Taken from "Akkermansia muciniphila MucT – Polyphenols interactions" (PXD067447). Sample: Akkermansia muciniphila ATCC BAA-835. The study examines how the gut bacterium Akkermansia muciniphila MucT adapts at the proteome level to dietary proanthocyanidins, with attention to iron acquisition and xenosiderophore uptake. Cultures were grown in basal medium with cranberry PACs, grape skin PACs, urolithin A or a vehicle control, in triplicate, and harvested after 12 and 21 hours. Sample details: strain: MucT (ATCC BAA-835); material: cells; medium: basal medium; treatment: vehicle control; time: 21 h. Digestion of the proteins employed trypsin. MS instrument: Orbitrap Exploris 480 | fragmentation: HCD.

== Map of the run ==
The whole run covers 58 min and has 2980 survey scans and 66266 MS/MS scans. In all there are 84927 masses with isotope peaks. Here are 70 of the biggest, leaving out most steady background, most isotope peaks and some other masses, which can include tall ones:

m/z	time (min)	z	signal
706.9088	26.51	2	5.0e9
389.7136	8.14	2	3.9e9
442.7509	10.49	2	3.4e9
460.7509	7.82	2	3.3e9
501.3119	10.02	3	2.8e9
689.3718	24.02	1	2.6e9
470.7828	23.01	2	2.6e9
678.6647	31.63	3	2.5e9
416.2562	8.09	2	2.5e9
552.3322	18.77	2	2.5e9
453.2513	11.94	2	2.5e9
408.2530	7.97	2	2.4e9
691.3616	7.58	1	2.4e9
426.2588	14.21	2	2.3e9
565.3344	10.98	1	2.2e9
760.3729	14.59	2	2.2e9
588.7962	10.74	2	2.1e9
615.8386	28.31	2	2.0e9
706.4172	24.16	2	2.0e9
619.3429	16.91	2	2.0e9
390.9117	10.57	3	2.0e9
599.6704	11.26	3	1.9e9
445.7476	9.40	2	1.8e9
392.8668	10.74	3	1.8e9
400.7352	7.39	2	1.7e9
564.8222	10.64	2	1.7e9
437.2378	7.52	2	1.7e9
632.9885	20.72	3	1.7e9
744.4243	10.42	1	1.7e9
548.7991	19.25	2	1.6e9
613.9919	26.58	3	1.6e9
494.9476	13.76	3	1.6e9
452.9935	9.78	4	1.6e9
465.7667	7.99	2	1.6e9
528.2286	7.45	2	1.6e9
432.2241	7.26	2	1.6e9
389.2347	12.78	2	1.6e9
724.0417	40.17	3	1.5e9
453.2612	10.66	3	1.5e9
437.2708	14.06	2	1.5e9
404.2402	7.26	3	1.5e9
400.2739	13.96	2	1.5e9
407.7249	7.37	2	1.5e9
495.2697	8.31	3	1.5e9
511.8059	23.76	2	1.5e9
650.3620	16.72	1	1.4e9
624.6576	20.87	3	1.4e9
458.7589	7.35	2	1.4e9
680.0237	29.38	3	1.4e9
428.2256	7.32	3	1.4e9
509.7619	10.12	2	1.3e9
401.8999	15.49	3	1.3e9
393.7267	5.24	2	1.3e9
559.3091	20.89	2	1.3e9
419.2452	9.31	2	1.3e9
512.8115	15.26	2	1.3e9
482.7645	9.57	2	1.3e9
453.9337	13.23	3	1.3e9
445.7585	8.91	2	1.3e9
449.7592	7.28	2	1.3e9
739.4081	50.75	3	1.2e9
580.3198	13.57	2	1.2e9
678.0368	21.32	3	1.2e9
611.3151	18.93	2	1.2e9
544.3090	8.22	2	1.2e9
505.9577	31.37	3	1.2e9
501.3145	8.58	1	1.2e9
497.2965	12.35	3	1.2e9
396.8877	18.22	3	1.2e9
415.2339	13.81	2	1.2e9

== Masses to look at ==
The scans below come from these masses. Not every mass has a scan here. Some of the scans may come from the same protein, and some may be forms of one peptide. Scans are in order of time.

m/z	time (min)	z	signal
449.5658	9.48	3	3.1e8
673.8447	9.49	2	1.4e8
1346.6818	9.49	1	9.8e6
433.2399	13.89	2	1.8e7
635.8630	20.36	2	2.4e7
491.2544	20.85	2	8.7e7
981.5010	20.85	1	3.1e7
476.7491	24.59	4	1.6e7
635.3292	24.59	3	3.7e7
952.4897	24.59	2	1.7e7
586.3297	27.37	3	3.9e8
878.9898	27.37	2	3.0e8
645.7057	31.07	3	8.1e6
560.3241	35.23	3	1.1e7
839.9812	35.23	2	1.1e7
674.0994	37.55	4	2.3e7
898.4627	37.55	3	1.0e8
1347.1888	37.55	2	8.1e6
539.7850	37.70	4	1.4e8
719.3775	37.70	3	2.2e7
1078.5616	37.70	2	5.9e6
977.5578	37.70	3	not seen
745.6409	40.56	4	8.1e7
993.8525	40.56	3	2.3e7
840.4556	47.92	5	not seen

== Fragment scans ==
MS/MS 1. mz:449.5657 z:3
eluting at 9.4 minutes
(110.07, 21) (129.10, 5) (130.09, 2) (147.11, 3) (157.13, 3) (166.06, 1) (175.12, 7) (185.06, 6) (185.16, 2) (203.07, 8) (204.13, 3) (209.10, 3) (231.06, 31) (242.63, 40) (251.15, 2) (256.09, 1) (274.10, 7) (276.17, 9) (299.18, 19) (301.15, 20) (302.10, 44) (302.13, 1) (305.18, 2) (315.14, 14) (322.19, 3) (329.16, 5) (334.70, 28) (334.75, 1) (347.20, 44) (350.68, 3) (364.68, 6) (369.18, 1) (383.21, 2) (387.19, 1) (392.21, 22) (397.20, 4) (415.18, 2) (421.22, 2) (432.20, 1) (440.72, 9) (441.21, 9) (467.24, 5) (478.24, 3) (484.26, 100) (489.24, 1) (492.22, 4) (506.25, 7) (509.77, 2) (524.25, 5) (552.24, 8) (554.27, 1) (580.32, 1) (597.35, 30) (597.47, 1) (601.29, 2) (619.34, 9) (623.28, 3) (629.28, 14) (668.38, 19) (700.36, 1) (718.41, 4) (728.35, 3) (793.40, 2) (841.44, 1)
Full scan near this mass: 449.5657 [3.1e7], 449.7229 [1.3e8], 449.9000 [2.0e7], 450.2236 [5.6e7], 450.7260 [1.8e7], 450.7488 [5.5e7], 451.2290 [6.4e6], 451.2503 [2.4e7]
Leading candidate: GRDYHVINSTGK
Est. probability: 99%
From: Sulfatase (Amuc_0121, B2ULS2)
Peak labels: 110.07 (imm. H) | 129.10 (y1-18) | 130.09 (y1-17) | 147.11 (y1) | 204.13 (y2) | 305.18 (y3) | 315.14 (b5^2+) | 329.16 (b3) | 364.68 (b6^2+) | 392.21 (y4) | 421.22 (b7^2+) | 478.24 (b8^2+) | 492.22 (b4) | 506.25 (y5) | 509.77 (y9^2+) | 619.34 (y6) | 629.28 (b5) | 700.36 (a6) | 718.41 (y7) | 728.35 (b6)

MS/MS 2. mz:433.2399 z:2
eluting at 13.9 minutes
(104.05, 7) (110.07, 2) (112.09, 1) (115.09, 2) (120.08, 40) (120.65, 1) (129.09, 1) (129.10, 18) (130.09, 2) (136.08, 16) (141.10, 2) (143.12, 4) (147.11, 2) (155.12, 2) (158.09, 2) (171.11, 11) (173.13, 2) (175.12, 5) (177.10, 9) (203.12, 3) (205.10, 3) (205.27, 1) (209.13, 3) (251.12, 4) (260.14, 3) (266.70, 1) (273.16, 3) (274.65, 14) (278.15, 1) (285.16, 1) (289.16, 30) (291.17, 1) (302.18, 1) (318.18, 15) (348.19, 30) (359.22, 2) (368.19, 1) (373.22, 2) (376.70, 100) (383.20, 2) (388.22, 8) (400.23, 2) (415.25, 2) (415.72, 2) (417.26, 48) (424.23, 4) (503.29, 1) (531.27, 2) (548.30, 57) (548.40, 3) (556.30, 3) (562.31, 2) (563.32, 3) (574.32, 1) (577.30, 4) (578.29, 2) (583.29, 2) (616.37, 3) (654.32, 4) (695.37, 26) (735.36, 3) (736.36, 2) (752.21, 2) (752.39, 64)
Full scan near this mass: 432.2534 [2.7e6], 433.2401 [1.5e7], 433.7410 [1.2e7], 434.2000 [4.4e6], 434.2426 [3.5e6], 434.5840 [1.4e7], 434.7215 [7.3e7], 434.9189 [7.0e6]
Leading candidate: IGFMKGGR
Est. probability: 99%
From: Sulfatase (Amuc_0121, B2ULS2)
Peak labels: 104.05 (imm. M) | 112.09 (imm. R-17) | 120.08 (imm. F) | 143.12 (a2) | 158.09 (y1-17) | 171.11 (b2) | 175.12 (y1) | 177.10 (int. GF-28) | 205.10 (int. GF) | 209.13 (y4^2+) | 260.14 (int. MK) | 274.65 (y5^2+) | 289.16 (y3) | 318.18 (b3) | 348.19 (y6^2+) | 368.19 (y7-17^2+) | 376.70 (y7^2+) | 400.23 (y4-17) | 417.26 (y4) | 424.23 (precursor-18^2+) | 531.27 (y5-17) | 548.30 (y5) | 695.37 (y6) | 735.36 (y7-17) | 752.39 (y7)

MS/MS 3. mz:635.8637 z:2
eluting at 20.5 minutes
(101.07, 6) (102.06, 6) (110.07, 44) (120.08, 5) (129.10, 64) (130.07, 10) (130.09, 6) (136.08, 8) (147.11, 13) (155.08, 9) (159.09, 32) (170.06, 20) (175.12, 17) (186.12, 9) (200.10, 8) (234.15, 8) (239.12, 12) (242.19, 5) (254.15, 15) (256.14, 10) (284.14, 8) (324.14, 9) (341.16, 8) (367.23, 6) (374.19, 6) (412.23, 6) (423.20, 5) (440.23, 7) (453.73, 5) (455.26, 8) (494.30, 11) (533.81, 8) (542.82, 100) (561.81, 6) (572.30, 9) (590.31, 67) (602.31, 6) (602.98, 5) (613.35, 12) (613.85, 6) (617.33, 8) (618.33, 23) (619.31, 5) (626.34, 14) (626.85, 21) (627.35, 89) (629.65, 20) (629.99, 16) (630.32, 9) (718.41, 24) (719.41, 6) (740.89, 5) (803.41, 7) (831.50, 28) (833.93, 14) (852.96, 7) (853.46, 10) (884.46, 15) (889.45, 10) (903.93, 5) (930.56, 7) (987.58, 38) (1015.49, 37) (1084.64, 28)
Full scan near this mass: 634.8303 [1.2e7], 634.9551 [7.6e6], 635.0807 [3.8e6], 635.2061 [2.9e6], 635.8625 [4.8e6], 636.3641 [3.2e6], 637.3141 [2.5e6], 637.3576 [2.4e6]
Leading candidate: WPGVIKPGTTSK
Est. probability: 99%
From: Sulfatase (Amuc_0121, B2ULS2)
Peak labels: 129.10 (y1-18) | 130.09 (y1-17) | 147.11 (y1) | 155.08 (int. PG) | 159.09 (imm. W) | 234.15 (y2) | 242.19 (int. IK) | 254.15 (int. PGV) | 256.14 (a2) | 284.14 (b2) | 341.16 (b3) | 367.23 (int. PGVI) | 412.23 (a4) | 440.23 (b4) | 494.30 (y10^2+) | 533.81 (y11-18^2+) | 542.82 (y11^2+) | 572.30 (y6-18) | 590.31 (y6) | 627.35 (precursor-17^2+) | 718.41 (y7) | 831.50 (y8) | 930.56 (y9) | 987.58 (y10) | 1084.64 (y11)

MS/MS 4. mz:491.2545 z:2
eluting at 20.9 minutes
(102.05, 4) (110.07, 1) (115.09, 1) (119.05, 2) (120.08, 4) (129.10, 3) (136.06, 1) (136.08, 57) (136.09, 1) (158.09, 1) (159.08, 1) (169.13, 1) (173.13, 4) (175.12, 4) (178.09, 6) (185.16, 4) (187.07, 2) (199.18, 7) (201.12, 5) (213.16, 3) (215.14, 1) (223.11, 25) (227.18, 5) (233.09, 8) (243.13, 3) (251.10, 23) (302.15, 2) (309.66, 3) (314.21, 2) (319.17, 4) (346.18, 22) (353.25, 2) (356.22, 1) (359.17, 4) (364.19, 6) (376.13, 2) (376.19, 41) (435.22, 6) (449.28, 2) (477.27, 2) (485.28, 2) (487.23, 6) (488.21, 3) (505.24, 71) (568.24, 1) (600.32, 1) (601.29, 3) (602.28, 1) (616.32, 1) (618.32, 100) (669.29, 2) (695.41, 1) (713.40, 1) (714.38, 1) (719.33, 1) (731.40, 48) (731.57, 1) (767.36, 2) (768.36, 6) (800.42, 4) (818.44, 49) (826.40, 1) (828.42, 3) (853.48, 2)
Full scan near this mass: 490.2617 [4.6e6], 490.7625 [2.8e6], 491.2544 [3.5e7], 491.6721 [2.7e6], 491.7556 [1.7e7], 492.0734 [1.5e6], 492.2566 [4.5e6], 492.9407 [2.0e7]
Leading candidate: YSILEGGSR
Est. probability: 99%
From: Sulfatase (Amuc_0121, B2ULS2)
Peak labels: 102.05 (imm. E) | 136.08 (imm. Y) | 158.09 (y1-17) | 159.08 (int. EG-28) | 173.13 (int. SI-28) | 175.12 (y1) | 187.07 (int. EG) | 199.18 (int. IL-28) | 201.12 (int. SI) | 215.14 (int. LE-28) | 223.11 (a2) | 227.18 (int. IL) | 233.09 (b2-18) | 243.13 (int. LE) | 251.10 (b2) | 302.15 (y3-17) | 309.66 (y6^2+) | 314.21 (int. SIL) | 319.17 (y3) | 346.18 (b3-18) | 356.22 (int. ILE) | 359.17 (y4-17) | 364.19 (b3) | 376.19 (y4) | 449.28 (a4) | 477.27 (b4) | 487.23 (y5-18) | 488.21 (y5-17) | 505.24 (y5) | 600.32 (y6-18) | 601.29 (y6-17) | 618.32 (y6) | 713.40 (y7-18) | 714.38 (y7-17) | 731.40 (y7) | 800.42 (y8-18) | 818.44 (y8)

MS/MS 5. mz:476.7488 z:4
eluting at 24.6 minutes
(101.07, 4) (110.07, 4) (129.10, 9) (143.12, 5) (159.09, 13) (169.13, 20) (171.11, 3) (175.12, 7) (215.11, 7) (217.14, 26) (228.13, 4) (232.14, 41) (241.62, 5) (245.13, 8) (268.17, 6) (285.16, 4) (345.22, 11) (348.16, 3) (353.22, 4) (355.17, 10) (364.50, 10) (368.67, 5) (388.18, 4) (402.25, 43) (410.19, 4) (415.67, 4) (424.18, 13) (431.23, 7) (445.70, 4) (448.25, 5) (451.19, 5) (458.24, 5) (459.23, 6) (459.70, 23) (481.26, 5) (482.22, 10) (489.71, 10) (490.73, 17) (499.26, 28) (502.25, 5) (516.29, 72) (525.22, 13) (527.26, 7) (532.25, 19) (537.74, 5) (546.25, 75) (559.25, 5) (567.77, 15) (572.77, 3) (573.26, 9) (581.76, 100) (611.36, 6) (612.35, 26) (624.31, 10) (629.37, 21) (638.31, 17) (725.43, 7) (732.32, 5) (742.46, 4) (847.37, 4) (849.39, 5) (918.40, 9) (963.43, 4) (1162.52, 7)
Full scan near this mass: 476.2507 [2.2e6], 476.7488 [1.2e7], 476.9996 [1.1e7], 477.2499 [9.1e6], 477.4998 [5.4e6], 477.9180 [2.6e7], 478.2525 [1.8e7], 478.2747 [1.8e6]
Leading candidate: LMWSHGHNQAIINGIGR
Est. probability: 99%
From: Sulfatase (Amuc_0121, B2ULS2)
Peak labels: 101.07 (imm. Q) | 110.07 (imm. H) | 143.12 (int. GI-28) | 159.09 (imm. W) | 171.11 (int. GI) | 175.12 (y1) | 215.11 (y2-17) | 217.14 (a2) | 228.13 (int. IN) | 232.14 (y2) | 245.13 (b2) | 285.16 (int. ING) | 345.22 (y3) | 364.50 (b9^3+) | 388.18 (b10^3+) | 402.25 (y4) | 482.22 (b8^2+) | 499.26 (y5-17) | 516.29 (y5) | 537.74 (b9-17^2+) | 546.25 (b9^2+) | 573.26 (b10-17^2+) | 581.76 (b10^2+) | 612.35 (y6-17) | 629.37 (y6) | 638.31 (b11^2+) | 725.43 (y7-17) | 742.46 (y7) | 849.39 (b7) | 963.43 (b8) | 1162.52 (b10)

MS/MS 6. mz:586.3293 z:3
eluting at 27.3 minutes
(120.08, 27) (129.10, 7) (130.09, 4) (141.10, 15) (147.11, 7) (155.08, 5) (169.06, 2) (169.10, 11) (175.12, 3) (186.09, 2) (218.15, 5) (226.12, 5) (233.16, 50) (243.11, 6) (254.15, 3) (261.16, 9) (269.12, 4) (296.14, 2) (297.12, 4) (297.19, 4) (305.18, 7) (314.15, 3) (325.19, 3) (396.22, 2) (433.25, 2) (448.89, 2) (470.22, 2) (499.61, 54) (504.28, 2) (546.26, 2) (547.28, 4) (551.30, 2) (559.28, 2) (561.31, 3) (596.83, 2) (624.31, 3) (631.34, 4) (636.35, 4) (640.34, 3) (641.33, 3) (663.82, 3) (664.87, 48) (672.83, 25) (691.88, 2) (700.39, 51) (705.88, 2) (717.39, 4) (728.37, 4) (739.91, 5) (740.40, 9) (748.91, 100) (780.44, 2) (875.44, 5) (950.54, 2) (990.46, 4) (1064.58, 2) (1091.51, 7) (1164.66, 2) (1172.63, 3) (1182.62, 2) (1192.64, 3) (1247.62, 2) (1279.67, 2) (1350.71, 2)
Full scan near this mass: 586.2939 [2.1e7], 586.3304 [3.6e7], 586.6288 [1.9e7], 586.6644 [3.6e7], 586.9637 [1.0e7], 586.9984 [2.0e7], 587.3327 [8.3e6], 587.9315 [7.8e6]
Leading candidate: FIPAGVAIRDGINGASAK
Est. probability: 99%
From: Sulfatase (Amuc_0121, B2ULS2)
Peak labels: 120.08 (imm. F) | 129.10 (y1-18) | 130.09 (y1-17) | 141.10 (int. PA-28) | 147.11 (y1) | 169.10 (int. PA) | 218.15 (y2) | 226.12 (int. PAG) | 233.16 (a2) | 261.16 (b2) | 305.18 (y3) | 325.19 (int. PAGV) | 396.22 (int. PAGVA) | 433.25 (y5) | 499.61 (y16^3+) | 547.28 (y6) | 551.30 (y11^2+) | 636.35 (y13^2+) | 664.87 (y14^2+) | 691.88 (y15-17^2+) | 700.39 (y15^2+) | 717.39 (y8) | 739.91 (y16-18^2+) | 740.40 (y16-17^2+) | 748.91 (y16^2+) | 1172.63 (y12)
Probably co-isolated: ANGAVPGVTDFSHTLDR, 3+, precursor 586.29. Ions: 175.12 (y1) | 186.09 (b2) | 243.11 (b3) | 314.15 (b4) | 504.28 (y4) | 641.33 (y5) | 728.37 (y6) | 875.44 (y7) | 990.46 (y8) | 1091.51 (y9)

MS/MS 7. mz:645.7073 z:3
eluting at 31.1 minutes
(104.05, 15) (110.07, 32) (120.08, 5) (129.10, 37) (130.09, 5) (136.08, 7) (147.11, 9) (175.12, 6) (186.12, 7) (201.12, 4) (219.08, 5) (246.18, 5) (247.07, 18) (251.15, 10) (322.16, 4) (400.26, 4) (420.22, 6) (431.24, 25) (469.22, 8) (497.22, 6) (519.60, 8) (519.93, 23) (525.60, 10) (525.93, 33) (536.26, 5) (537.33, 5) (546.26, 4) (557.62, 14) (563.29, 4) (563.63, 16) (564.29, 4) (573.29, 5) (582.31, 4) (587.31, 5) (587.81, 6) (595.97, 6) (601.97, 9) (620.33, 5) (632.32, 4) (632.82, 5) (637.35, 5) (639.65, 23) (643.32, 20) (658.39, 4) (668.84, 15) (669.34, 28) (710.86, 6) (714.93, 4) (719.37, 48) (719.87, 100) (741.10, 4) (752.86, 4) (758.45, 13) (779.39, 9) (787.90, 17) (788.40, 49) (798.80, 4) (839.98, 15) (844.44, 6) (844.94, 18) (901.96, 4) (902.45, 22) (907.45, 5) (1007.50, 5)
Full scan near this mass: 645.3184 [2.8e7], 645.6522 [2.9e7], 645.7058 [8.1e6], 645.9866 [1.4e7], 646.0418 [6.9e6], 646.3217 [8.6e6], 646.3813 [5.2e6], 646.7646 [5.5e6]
Leading candidate: AGKYSILEGGSRIPFIVK
Est. probability: 90%
From: Sulfatase (Amuc_0121, B2ULS2)
Peak labels: 120.08 (b3-18^2+) | 129.10 (y1-18) | 130.09 (y1-17) | 136.08 (imm. Y) | 147.11 (y1) | 246.18 (y2) | 420.22 (b4) | 537.33 (y10^2+) | 658.39 (y12^2+) | 714.93 (y13^2+) | 758.45 (y14^2+) | 839.98 (y15^2+)
Probably co-isolated: MDLHTYLRNFPDAQGR, 3+, precursor 645.32. Ions: 175.12 (y1) | 247.07 (b2) | 431.24 (y4) | 497.22 (b4) | 546.26 (y5) | 643.32 (y6)

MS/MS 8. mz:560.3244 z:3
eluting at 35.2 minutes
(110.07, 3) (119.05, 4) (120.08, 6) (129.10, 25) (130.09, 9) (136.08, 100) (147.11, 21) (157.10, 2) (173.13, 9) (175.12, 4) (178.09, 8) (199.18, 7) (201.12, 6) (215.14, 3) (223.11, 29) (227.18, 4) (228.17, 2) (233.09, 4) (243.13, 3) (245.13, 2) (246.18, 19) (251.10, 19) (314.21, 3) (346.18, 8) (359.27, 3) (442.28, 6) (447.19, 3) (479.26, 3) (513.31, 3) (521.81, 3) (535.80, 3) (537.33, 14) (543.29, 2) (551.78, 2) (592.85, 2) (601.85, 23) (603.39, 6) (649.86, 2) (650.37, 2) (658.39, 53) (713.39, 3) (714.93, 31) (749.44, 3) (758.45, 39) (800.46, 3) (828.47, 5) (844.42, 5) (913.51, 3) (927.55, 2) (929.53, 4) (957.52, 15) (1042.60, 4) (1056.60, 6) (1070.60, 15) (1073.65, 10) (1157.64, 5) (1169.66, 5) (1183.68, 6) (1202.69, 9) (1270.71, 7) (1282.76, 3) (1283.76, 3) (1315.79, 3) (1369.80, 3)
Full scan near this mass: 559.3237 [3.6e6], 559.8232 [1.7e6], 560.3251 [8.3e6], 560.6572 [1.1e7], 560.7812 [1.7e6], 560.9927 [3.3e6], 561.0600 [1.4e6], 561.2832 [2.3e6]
Compared with scan 7, the neutral mass is about 256.15 Da lighter. Recurring here: that scan's y1, y2, y10^2+, y12^2+, y13^2+ and y14^2+.
Leading candidate: YSILEGGSRIPFIVK
Est. probability: 99%
From: Sulfatase (Amuc_0121, B2ULS2)
Peak labels: 120.08 (imm. F) | 129.10 (y1-18) | 130.09 (y1-17) | 136.08 (imm. Y) | 147.11 (y1) | 173.13 (int. SI-28) | 199.18 (int. IL-28) | 201.12 (int. SI) | 215.14 (int. LE-28) | 223.11 (a2) | 227.18 (int. IL) | 228.17 (y2-18) | 233.09 (b2-18) | 243.13 (int. LE) | 245.13 (int. PF) | 246.18 (y2) | 251.10 (b2) | 314.21 (int. SIL) | 346.18 (b3-18) | 359.27 (y3) | 537.33 (y10^2+) | 592.85 (y11-18^2+) | 601.85 (y11^2+) | 603.39 (y5) | 658.39 (y12^2+) | 714.93 (y13^2+) | 749.44 (y14-18^2+) | 758.45 (y14^2+) | 1073.65 (y10) | 1202.69 (y11)

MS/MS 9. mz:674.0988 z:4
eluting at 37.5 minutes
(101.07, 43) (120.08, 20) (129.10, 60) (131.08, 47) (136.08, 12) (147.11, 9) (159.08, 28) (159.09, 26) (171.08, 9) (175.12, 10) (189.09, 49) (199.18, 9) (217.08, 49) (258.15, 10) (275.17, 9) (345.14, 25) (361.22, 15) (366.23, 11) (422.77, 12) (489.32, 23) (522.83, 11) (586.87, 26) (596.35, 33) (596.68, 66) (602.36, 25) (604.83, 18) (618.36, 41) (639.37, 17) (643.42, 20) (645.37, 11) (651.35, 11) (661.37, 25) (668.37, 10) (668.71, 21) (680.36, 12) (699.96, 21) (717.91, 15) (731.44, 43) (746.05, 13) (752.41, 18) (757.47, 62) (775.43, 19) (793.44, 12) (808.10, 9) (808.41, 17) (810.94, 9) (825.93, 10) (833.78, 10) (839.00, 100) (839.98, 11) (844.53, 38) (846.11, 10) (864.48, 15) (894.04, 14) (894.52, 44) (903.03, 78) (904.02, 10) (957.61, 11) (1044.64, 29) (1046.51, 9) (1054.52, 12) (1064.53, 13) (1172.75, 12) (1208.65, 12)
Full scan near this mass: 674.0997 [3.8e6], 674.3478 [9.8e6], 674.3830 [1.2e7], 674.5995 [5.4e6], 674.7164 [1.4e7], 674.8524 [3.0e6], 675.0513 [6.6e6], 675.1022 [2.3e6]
Leading candidate: SALWKDEENADIITDKAIEYIQK
Est. probability: 99%
From: Sulfatase (Amuc_0121, B2ULS2)
Peak labels: 101.07 (imm. Q) | 129.10 (y1-18) | 131.08 (a2) | 136.08 (imm. Y) | 147.11 (y1) | 159.08 (b2) | 159.09 (imm. W) | 258.15 (y2-17) | 275.17 (y2) | 604.83 (y10^2+) | 661.37 (y11^2+) | 680.36 (y5) | 717.91 (y12^2+) | 746.05 (y19^3+) | 775.43 (y13^2+) | 793.44 (y6) | 810.94 (y14^2+) | 864.48 (y7) | 1054.52 (y18^2+) | 1208.65 (y10)
Probably co-isolated: SEQYDLLKSILLEKSVR, 3+, precursor 674.38. Ions: 175.12 (y1) | 217.08 (b2) | 345.14 (b3) | 361.22 (y3) | 489.32 (y4) | 618.36 (y5) | 731.44 (y6) | 844.53 (y7) | 957.61 (y8) | 1044.64 (y9) | 1064.53 (b9)

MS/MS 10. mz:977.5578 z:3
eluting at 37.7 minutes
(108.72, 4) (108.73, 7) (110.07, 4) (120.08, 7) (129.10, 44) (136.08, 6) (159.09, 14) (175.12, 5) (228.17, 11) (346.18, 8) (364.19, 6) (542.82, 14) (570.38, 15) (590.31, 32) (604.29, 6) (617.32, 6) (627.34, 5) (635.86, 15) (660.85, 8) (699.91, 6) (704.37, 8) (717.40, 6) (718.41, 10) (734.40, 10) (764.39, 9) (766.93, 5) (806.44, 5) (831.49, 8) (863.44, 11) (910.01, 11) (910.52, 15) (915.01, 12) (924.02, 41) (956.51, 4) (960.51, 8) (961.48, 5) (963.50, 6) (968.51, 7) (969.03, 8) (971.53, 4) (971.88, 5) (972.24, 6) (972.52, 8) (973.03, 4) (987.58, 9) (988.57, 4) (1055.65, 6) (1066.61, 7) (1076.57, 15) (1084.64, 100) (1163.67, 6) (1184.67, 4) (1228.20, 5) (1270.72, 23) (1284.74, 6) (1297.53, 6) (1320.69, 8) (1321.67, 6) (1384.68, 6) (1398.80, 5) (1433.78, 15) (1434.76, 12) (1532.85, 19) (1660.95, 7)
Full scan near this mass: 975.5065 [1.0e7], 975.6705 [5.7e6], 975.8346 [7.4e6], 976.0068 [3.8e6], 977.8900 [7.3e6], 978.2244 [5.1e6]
Relative to scan 3, the neutral mass is about 1659.94 Da heavier. The peaks in common include scan 3's y6, y7, y8, y10, y11 and y11^2+.
Leading candidate: YSILEGGSRIPFIVKWPGVIKPGTTSK
Est. probability: 90%
From: Sulfatase (Amuc_0121, B2ULS2)
Peak labels: 120.08 (imm. F) | 129.10 (y1-18) | 136.08 (imm. Y) | 159.09 (y3-18^2+) | 228.17 (int. VK) | 346.18 (b3-18) | 364.19 (b3) | 542.82 (y11^2+) | 590.31 (y6) | 627.34 (y12-17^2+) | 635.86 (y12^2+) | 660.85 (b12^2+) | 699.91 (y13^2+) | 717.40 (b13^2+) | 718.41 (y7) | 766.93 (b14^2+) | 831.49 (y8) | 915.01 (b16-18^2+) | 924.02 (b16^2+) | 963.50 (b9) | 971.88 (precursor-17^3+) | 987.58 (y10) | 1066.61 (y11-18) | 1076.57 (b10) | 1084.64 (y11) | 1270.72 (y12) | 1320.69 (b12) | 1398.80 (y13) | 1433.78 (b13) | 1532.85 (b14) | 1660.95 (b15)

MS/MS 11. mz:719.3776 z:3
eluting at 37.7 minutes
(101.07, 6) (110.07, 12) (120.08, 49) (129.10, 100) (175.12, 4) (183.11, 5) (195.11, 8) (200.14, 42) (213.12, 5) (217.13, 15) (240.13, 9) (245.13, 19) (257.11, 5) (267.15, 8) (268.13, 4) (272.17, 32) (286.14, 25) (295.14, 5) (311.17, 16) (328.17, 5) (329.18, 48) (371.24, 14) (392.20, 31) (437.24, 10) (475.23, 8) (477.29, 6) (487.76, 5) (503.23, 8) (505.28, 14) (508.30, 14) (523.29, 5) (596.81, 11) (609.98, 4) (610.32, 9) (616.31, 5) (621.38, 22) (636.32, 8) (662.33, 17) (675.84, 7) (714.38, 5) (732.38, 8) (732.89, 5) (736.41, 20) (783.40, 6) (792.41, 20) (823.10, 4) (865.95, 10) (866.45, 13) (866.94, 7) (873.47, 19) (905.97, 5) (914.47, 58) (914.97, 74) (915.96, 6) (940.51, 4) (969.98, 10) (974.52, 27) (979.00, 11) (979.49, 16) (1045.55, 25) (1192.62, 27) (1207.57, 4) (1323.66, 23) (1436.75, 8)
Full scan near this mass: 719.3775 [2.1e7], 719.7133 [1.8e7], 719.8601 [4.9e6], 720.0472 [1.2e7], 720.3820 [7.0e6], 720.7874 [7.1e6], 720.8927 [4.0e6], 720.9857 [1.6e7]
Leading candidate: AKEPFFLMFATHDIHVPR
Est. probability: 99%
From: Sulfatase (Amuc_0121, B2ULS2)
Peak labels: 110.07 (imm. H) | 120.08 (imm. F) | 175.12 (y1) | 183.11 (b2-17) | 200.14 (b2) | 217.13 (int. PF-28) | 245.13 (int. PF) | 267.15 (int. FF-28) | 272.17 (y2) | 295.14 (int. FF) | 311.17 (b3-18) | 329.18 (b3) | 371.24 (y3) | 392.20 (int. PFF) | 437.24 (y7^2+) | 487.76 (y8^2+) | 505.28 (int. PFFL) | 508.30 (y4) | 523.29 (y9^2+) | 596.81 (y10^2+) | 609.98 (y15^3+) | 610.32 (y15^3+ isotope) | 621.38 (y5) | 636.32 (int. PFFLM) | 662.33 (y11^2+) | 736.41 (y6) | 792.41 (y13^2+) | 865.95 (y14^2+) | 866.45 (y14^2+ isotope) | 873.47 (y7) | 914.47 (y15^2+) | 914.97 (y15^2+ isotope) | 969.98 (y16-18^2+) | 974.52 (y8) | 979.00 (y16^2+) | 979.49 (y16^2+ isotope) | 1045.55 (y9) | 1192.62 (y10) | 1323.66 (y11) | 1436.75 (y12)

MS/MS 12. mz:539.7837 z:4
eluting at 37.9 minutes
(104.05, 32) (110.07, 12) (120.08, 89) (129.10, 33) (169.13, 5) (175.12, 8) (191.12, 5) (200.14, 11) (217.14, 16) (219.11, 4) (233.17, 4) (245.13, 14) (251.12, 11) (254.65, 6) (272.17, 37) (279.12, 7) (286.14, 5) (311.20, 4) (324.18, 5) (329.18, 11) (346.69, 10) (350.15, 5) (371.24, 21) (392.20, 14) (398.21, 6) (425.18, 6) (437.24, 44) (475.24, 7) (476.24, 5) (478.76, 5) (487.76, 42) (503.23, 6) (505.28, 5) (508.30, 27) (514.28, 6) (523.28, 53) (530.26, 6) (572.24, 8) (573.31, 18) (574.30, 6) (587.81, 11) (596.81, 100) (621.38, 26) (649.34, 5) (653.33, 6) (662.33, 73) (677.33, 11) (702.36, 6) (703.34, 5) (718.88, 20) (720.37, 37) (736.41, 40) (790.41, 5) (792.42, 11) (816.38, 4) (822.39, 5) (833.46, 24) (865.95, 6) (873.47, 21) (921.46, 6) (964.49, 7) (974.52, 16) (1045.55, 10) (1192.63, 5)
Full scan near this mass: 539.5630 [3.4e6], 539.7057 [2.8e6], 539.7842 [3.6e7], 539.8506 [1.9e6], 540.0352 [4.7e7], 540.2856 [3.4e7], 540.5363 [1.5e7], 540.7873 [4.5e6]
Same neutral mass as scan 11, at another charge and at about the same time. Recurring here: scan 11's y8^2+, y9, y9^2+, y10, y10^2+, y11^2+, y13^2+ and y14^2+.
Leading candidate: AKEPFFLMFATHDIHVPR
Est. probability: 99%
From: Sulfatase (Amuc_0121, B2ULS2)
Peak labels: 104.05 (imm. M) | 110.07 (imm. H) | 120.08 (imm. F) | 175.12 (y1) | 191.12 (int. FA-28) | 200.14 (b2) | 217.14 (int. PF-28) | 219.11 (int. FA) | 245.13 (int. PF) | 251.12 (int. MF-28) | 254.65 (y4^2+) | 272.17 (y2) | 279.12 (int. MF) | 311.20 (y5^2+) | 329.18 (b3) | 350.15 (int. MFA) | 371.24 (y3) | 392.20 (int. PFF) | 398.21 (y10^3+) | 425.18 (int. ATHD) | 437.24 (y7^2+) | 478.76 (y8-18^2+) | 487.76 (y8^2+) | 505.28 (int. PFFL) | 508.30 (y4) | 514.28 (y9-18^2+) | 523.28 (y9^2+) | 573.31 (b5) | 587.81 (y10-18^2+) | 596.81 (y10^2+) | 621.38 (y5) | 653.33 (y11-18^2+) | 662.33 (y11^2+) | 702.36 (b6-18) | 703.34 (b6-17) | 718.88 (y12^2+) | 720.37 (b6) | 736.41 (y6) | 792.42 (y13^2+) | 833.46 (b7) | 865.95 (y14^2+) | 873.47 (y7) | 964.49 (b8) | 974.52 (y8) | 1045.55 (y9) | 1192.63 (y10)

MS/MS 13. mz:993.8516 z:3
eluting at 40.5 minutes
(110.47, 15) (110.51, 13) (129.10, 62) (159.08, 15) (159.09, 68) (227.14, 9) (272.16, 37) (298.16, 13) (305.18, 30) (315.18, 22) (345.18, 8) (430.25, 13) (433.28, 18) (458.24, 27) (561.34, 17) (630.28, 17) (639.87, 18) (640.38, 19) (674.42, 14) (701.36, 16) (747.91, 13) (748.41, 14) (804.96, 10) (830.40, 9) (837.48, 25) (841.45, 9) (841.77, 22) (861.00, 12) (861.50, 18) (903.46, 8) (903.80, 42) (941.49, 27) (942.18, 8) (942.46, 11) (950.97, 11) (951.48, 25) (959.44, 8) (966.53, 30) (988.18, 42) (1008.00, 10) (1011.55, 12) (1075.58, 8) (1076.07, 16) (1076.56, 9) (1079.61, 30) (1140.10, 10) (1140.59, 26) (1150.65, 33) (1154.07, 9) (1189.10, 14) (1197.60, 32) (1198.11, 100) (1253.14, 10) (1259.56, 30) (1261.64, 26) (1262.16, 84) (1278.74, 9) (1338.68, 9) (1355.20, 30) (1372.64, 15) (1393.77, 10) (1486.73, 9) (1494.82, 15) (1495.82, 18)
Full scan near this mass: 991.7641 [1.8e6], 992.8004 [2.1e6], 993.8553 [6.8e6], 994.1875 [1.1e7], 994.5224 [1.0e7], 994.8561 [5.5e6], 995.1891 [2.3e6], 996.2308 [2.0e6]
Compared with scan 9, the neutral mass is about 286.17 Da heavier. Recurring here: that scan's b2. Shifted by that mass: scan 9's y1 to 433.28 (y4 here), y2 to 561.34 (y5 here), y5 to 966.53 (y8 here), y6 to 1079.61 (y9 here), y7 to 1150.65 (y10 here).
Leading candidate: SALWKDEENADIITDKAIEYIQKSAK
Est. probability: 99%
From: Sulfatase (Amuc_0121, B2ULS2)
Peak labels: 129.10 (y1-18) | 159.08 (b2) | 159.09 (imm. W) | 272.16 (b3) | 305.18 (y3) | 315.18 (int. WK) | 345.18 (int. TDK) | 433.28 (y4) | 458.24 (b4) | 561.34 (y5) | 630.28 (b11^2+) | 639.87 (y11^2+) | 640.38 (y11^2+ isotope) | 674.42 (y6) | 701.36 (b6) | 747.91 (y13^2+) | 748.41 (y13^2+ isotope) | 830.40 (b7) | 837.48 (y7) | 861.00 (y15^2+) | 861.50 (y15^2+ isotope) | 903.46 (y23^3+) | 942.46 (b17-17^2+) | 950.97 (b17^2+) | 959.44 (b8) | 966.53 (y8) | 988.18 (precursor-17^3+) | 1075.58 (y19^2+) | 1076.07 (y19^2+ isotope) | 1079.61 (y9) | 1140.10 (y20^2+) | 1140.59 (y20^2+ isotope) | 1150.65 (y10) | 1189.10 (y21-17^2+) | 1197.60 (y21^2+) | 1253.14 (y22-17^2+) | 1259.56 (b11) | 1261.64 (y22^2+) | 1278.74 (y11) | 1372.64 (b12) | 1393.77 (y12) | 1494.82 (y13) | 1495.82 (y13 isotope)

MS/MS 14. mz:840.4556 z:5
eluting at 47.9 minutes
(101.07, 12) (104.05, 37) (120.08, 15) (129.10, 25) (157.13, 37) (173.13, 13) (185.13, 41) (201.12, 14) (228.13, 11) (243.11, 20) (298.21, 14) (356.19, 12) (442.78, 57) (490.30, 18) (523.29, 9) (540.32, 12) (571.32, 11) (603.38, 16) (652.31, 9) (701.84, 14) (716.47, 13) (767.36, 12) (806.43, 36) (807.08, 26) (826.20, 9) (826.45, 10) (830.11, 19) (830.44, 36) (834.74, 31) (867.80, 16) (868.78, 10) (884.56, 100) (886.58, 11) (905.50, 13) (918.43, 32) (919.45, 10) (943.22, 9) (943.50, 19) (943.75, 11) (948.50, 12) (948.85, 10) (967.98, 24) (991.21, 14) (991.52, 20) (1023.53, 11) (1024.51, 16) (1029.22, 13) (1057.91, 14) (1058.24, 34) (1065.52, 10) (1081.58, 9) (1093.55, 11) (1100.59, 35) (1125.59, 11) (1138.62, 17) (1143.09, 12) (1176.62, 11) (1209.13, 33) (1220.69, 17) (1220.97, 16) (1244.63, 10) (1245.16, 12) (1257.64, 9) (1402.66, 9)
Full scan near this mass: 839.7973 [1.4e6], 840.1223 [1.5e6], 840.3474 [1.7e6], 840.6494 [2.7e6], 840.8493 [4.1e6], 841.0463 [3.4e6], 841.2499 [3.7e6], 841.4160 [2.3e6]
Leading candidate: ALLNQMDLGASLEQLLAPGKANSFRDSENVMPALLGKSAK
Est. probability: 90%
From: Sulfatase (Amuc_0121, B2ULS2)
Peak labels: 101.07 (imm. Q) | 104.05 (imm. M) | 120.08 (imm. F) | 129.10 (y1-18) | 157.13 (a2) | 185.13 (b2) | 201.12 (y2-17) | 228.13 (int. LN) | 243.11 (int. NQ) | 298.21 (b3) | 356.19 (int. LNQ) | 442.78 (y9^2+) | 490.30 (y5) | 523.29 (b5-17) | 540.32 (b5) | 603.38 (y6) | 716.47 (y7) | 806.43 (y23^3+) | 830.11 (y24^3+) | 830.44 (y24^3+ isotope) | 867.80 (y25^3+) | 884.56 (y9) | 905.50 (y26^3+) | 991.21 (y28^3+) | 1023.53 (y19-18^2+) | 1057.91 (y30^3+) | 1081.58 (y31^3+) | 1100.59 (y32^3+) | 1176.62 (y34^3+) | 1209.13 (y23^2+) | 1244.63 (y24^2+)

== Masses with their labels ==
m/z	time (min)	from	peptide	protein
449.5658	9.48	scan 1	GRDYHVINSTGK	Sulfatase (B2ULS2)
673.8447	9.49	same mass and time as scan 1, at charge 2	GRDYHVINSTGK	Sulfatase (B2ULS2)
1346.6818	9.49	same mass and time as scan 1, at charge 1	GRDYHVINSTGK	Sulfatase (B2ULS2)
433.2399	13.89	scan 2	IGFMKGGR	Sulfatase (B2ULS2)
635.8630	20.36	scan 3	WPGVIKPGTTSK	Sulfatase (B2ULS2)
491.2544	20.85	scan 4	YSILEGGSR	Sulfatase (B2ULS2)
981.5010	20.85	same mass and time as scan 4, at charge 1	YSILEGGSR	Sulfatase (B2ULS2)
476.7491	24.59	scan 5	LMWSHGHNQAIINGIGR	Sulfatase (B2ULS2)
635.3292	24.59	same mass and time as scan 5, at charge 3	LMWSHGHNQAIINGIGR	Sulfatase (B2ULS2)
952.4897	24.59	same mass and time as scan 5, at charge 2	LMWSHGHNQAIINGIGR	Sulfatase (B2ULS2)
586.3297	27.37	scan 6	FIPAGVAIRDGINGASAK	Sulfatase (B2ULS2)
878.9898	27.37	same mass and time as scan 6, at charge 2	FIPAGVAIRDGINGASAK	Sulfatase (B2ULS2)
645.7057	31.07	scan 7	AGKYSILEGGSRIPFIVK	Sulfatase (B2ULS2)
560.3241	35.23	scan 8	YSILEGGSRIPFIVK	Sulfatase (B2ULS2)
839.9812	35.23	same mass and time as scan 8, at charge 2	YSILEGGSRIPFIVK	Sulfatase (B2ULS2)
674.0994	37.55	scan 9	SALWKDEENADIITDKAIEYIQK	Sulfatase (B2ULS2)
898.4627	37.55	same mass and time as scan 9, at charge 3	SALWKDEENADIITDKAIEYIQK	Sulfatase (B2ULS2)
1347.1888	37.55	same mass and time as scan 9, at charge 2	SALWKDEENADIITDKAIEYIQK	Sulfatase (B2ULS2)
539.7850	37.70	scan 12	AKEPFFLMFATHDIHVPR	Sulfatase (B2ULS2)
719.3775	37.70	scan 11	AKEPFFLMFATHDIHVPR	Sulfatase (B2ULS2)
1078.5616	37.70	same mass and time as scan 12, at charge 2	AKEPFFLMFATHDIHVPR	Sulfatase (B2ULS2)
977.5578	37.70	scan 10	YSILEGGSRIPFIVKWPGVIKPGTTSK	Sulfatase (B2ULS2)
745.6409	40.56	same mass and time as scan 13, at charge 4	SALWKDEENADIITDKAIEYIQKSAK	Sulfatase (B2ULS2)
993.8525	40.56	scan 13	SALWKDEENADIITDKAIEYIQKSAK	Sulfatase (B2ULS2)
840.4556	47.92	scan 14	ALLNQMDLGASLEQLLAPGKANSFRDSENVMPALLGKSAK	Sulfatase (B2ULS2)

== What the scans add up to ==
- Scans 1, 2, 3, 4, 5, 6, 7, 8, 9, 10, 11, 12, 13 and 14: 13 peptides of Sulfatase (Amuc_0121, B2ULS2). These scans cover residues 213-281, 358-439 and 450-467 of its 526 residues.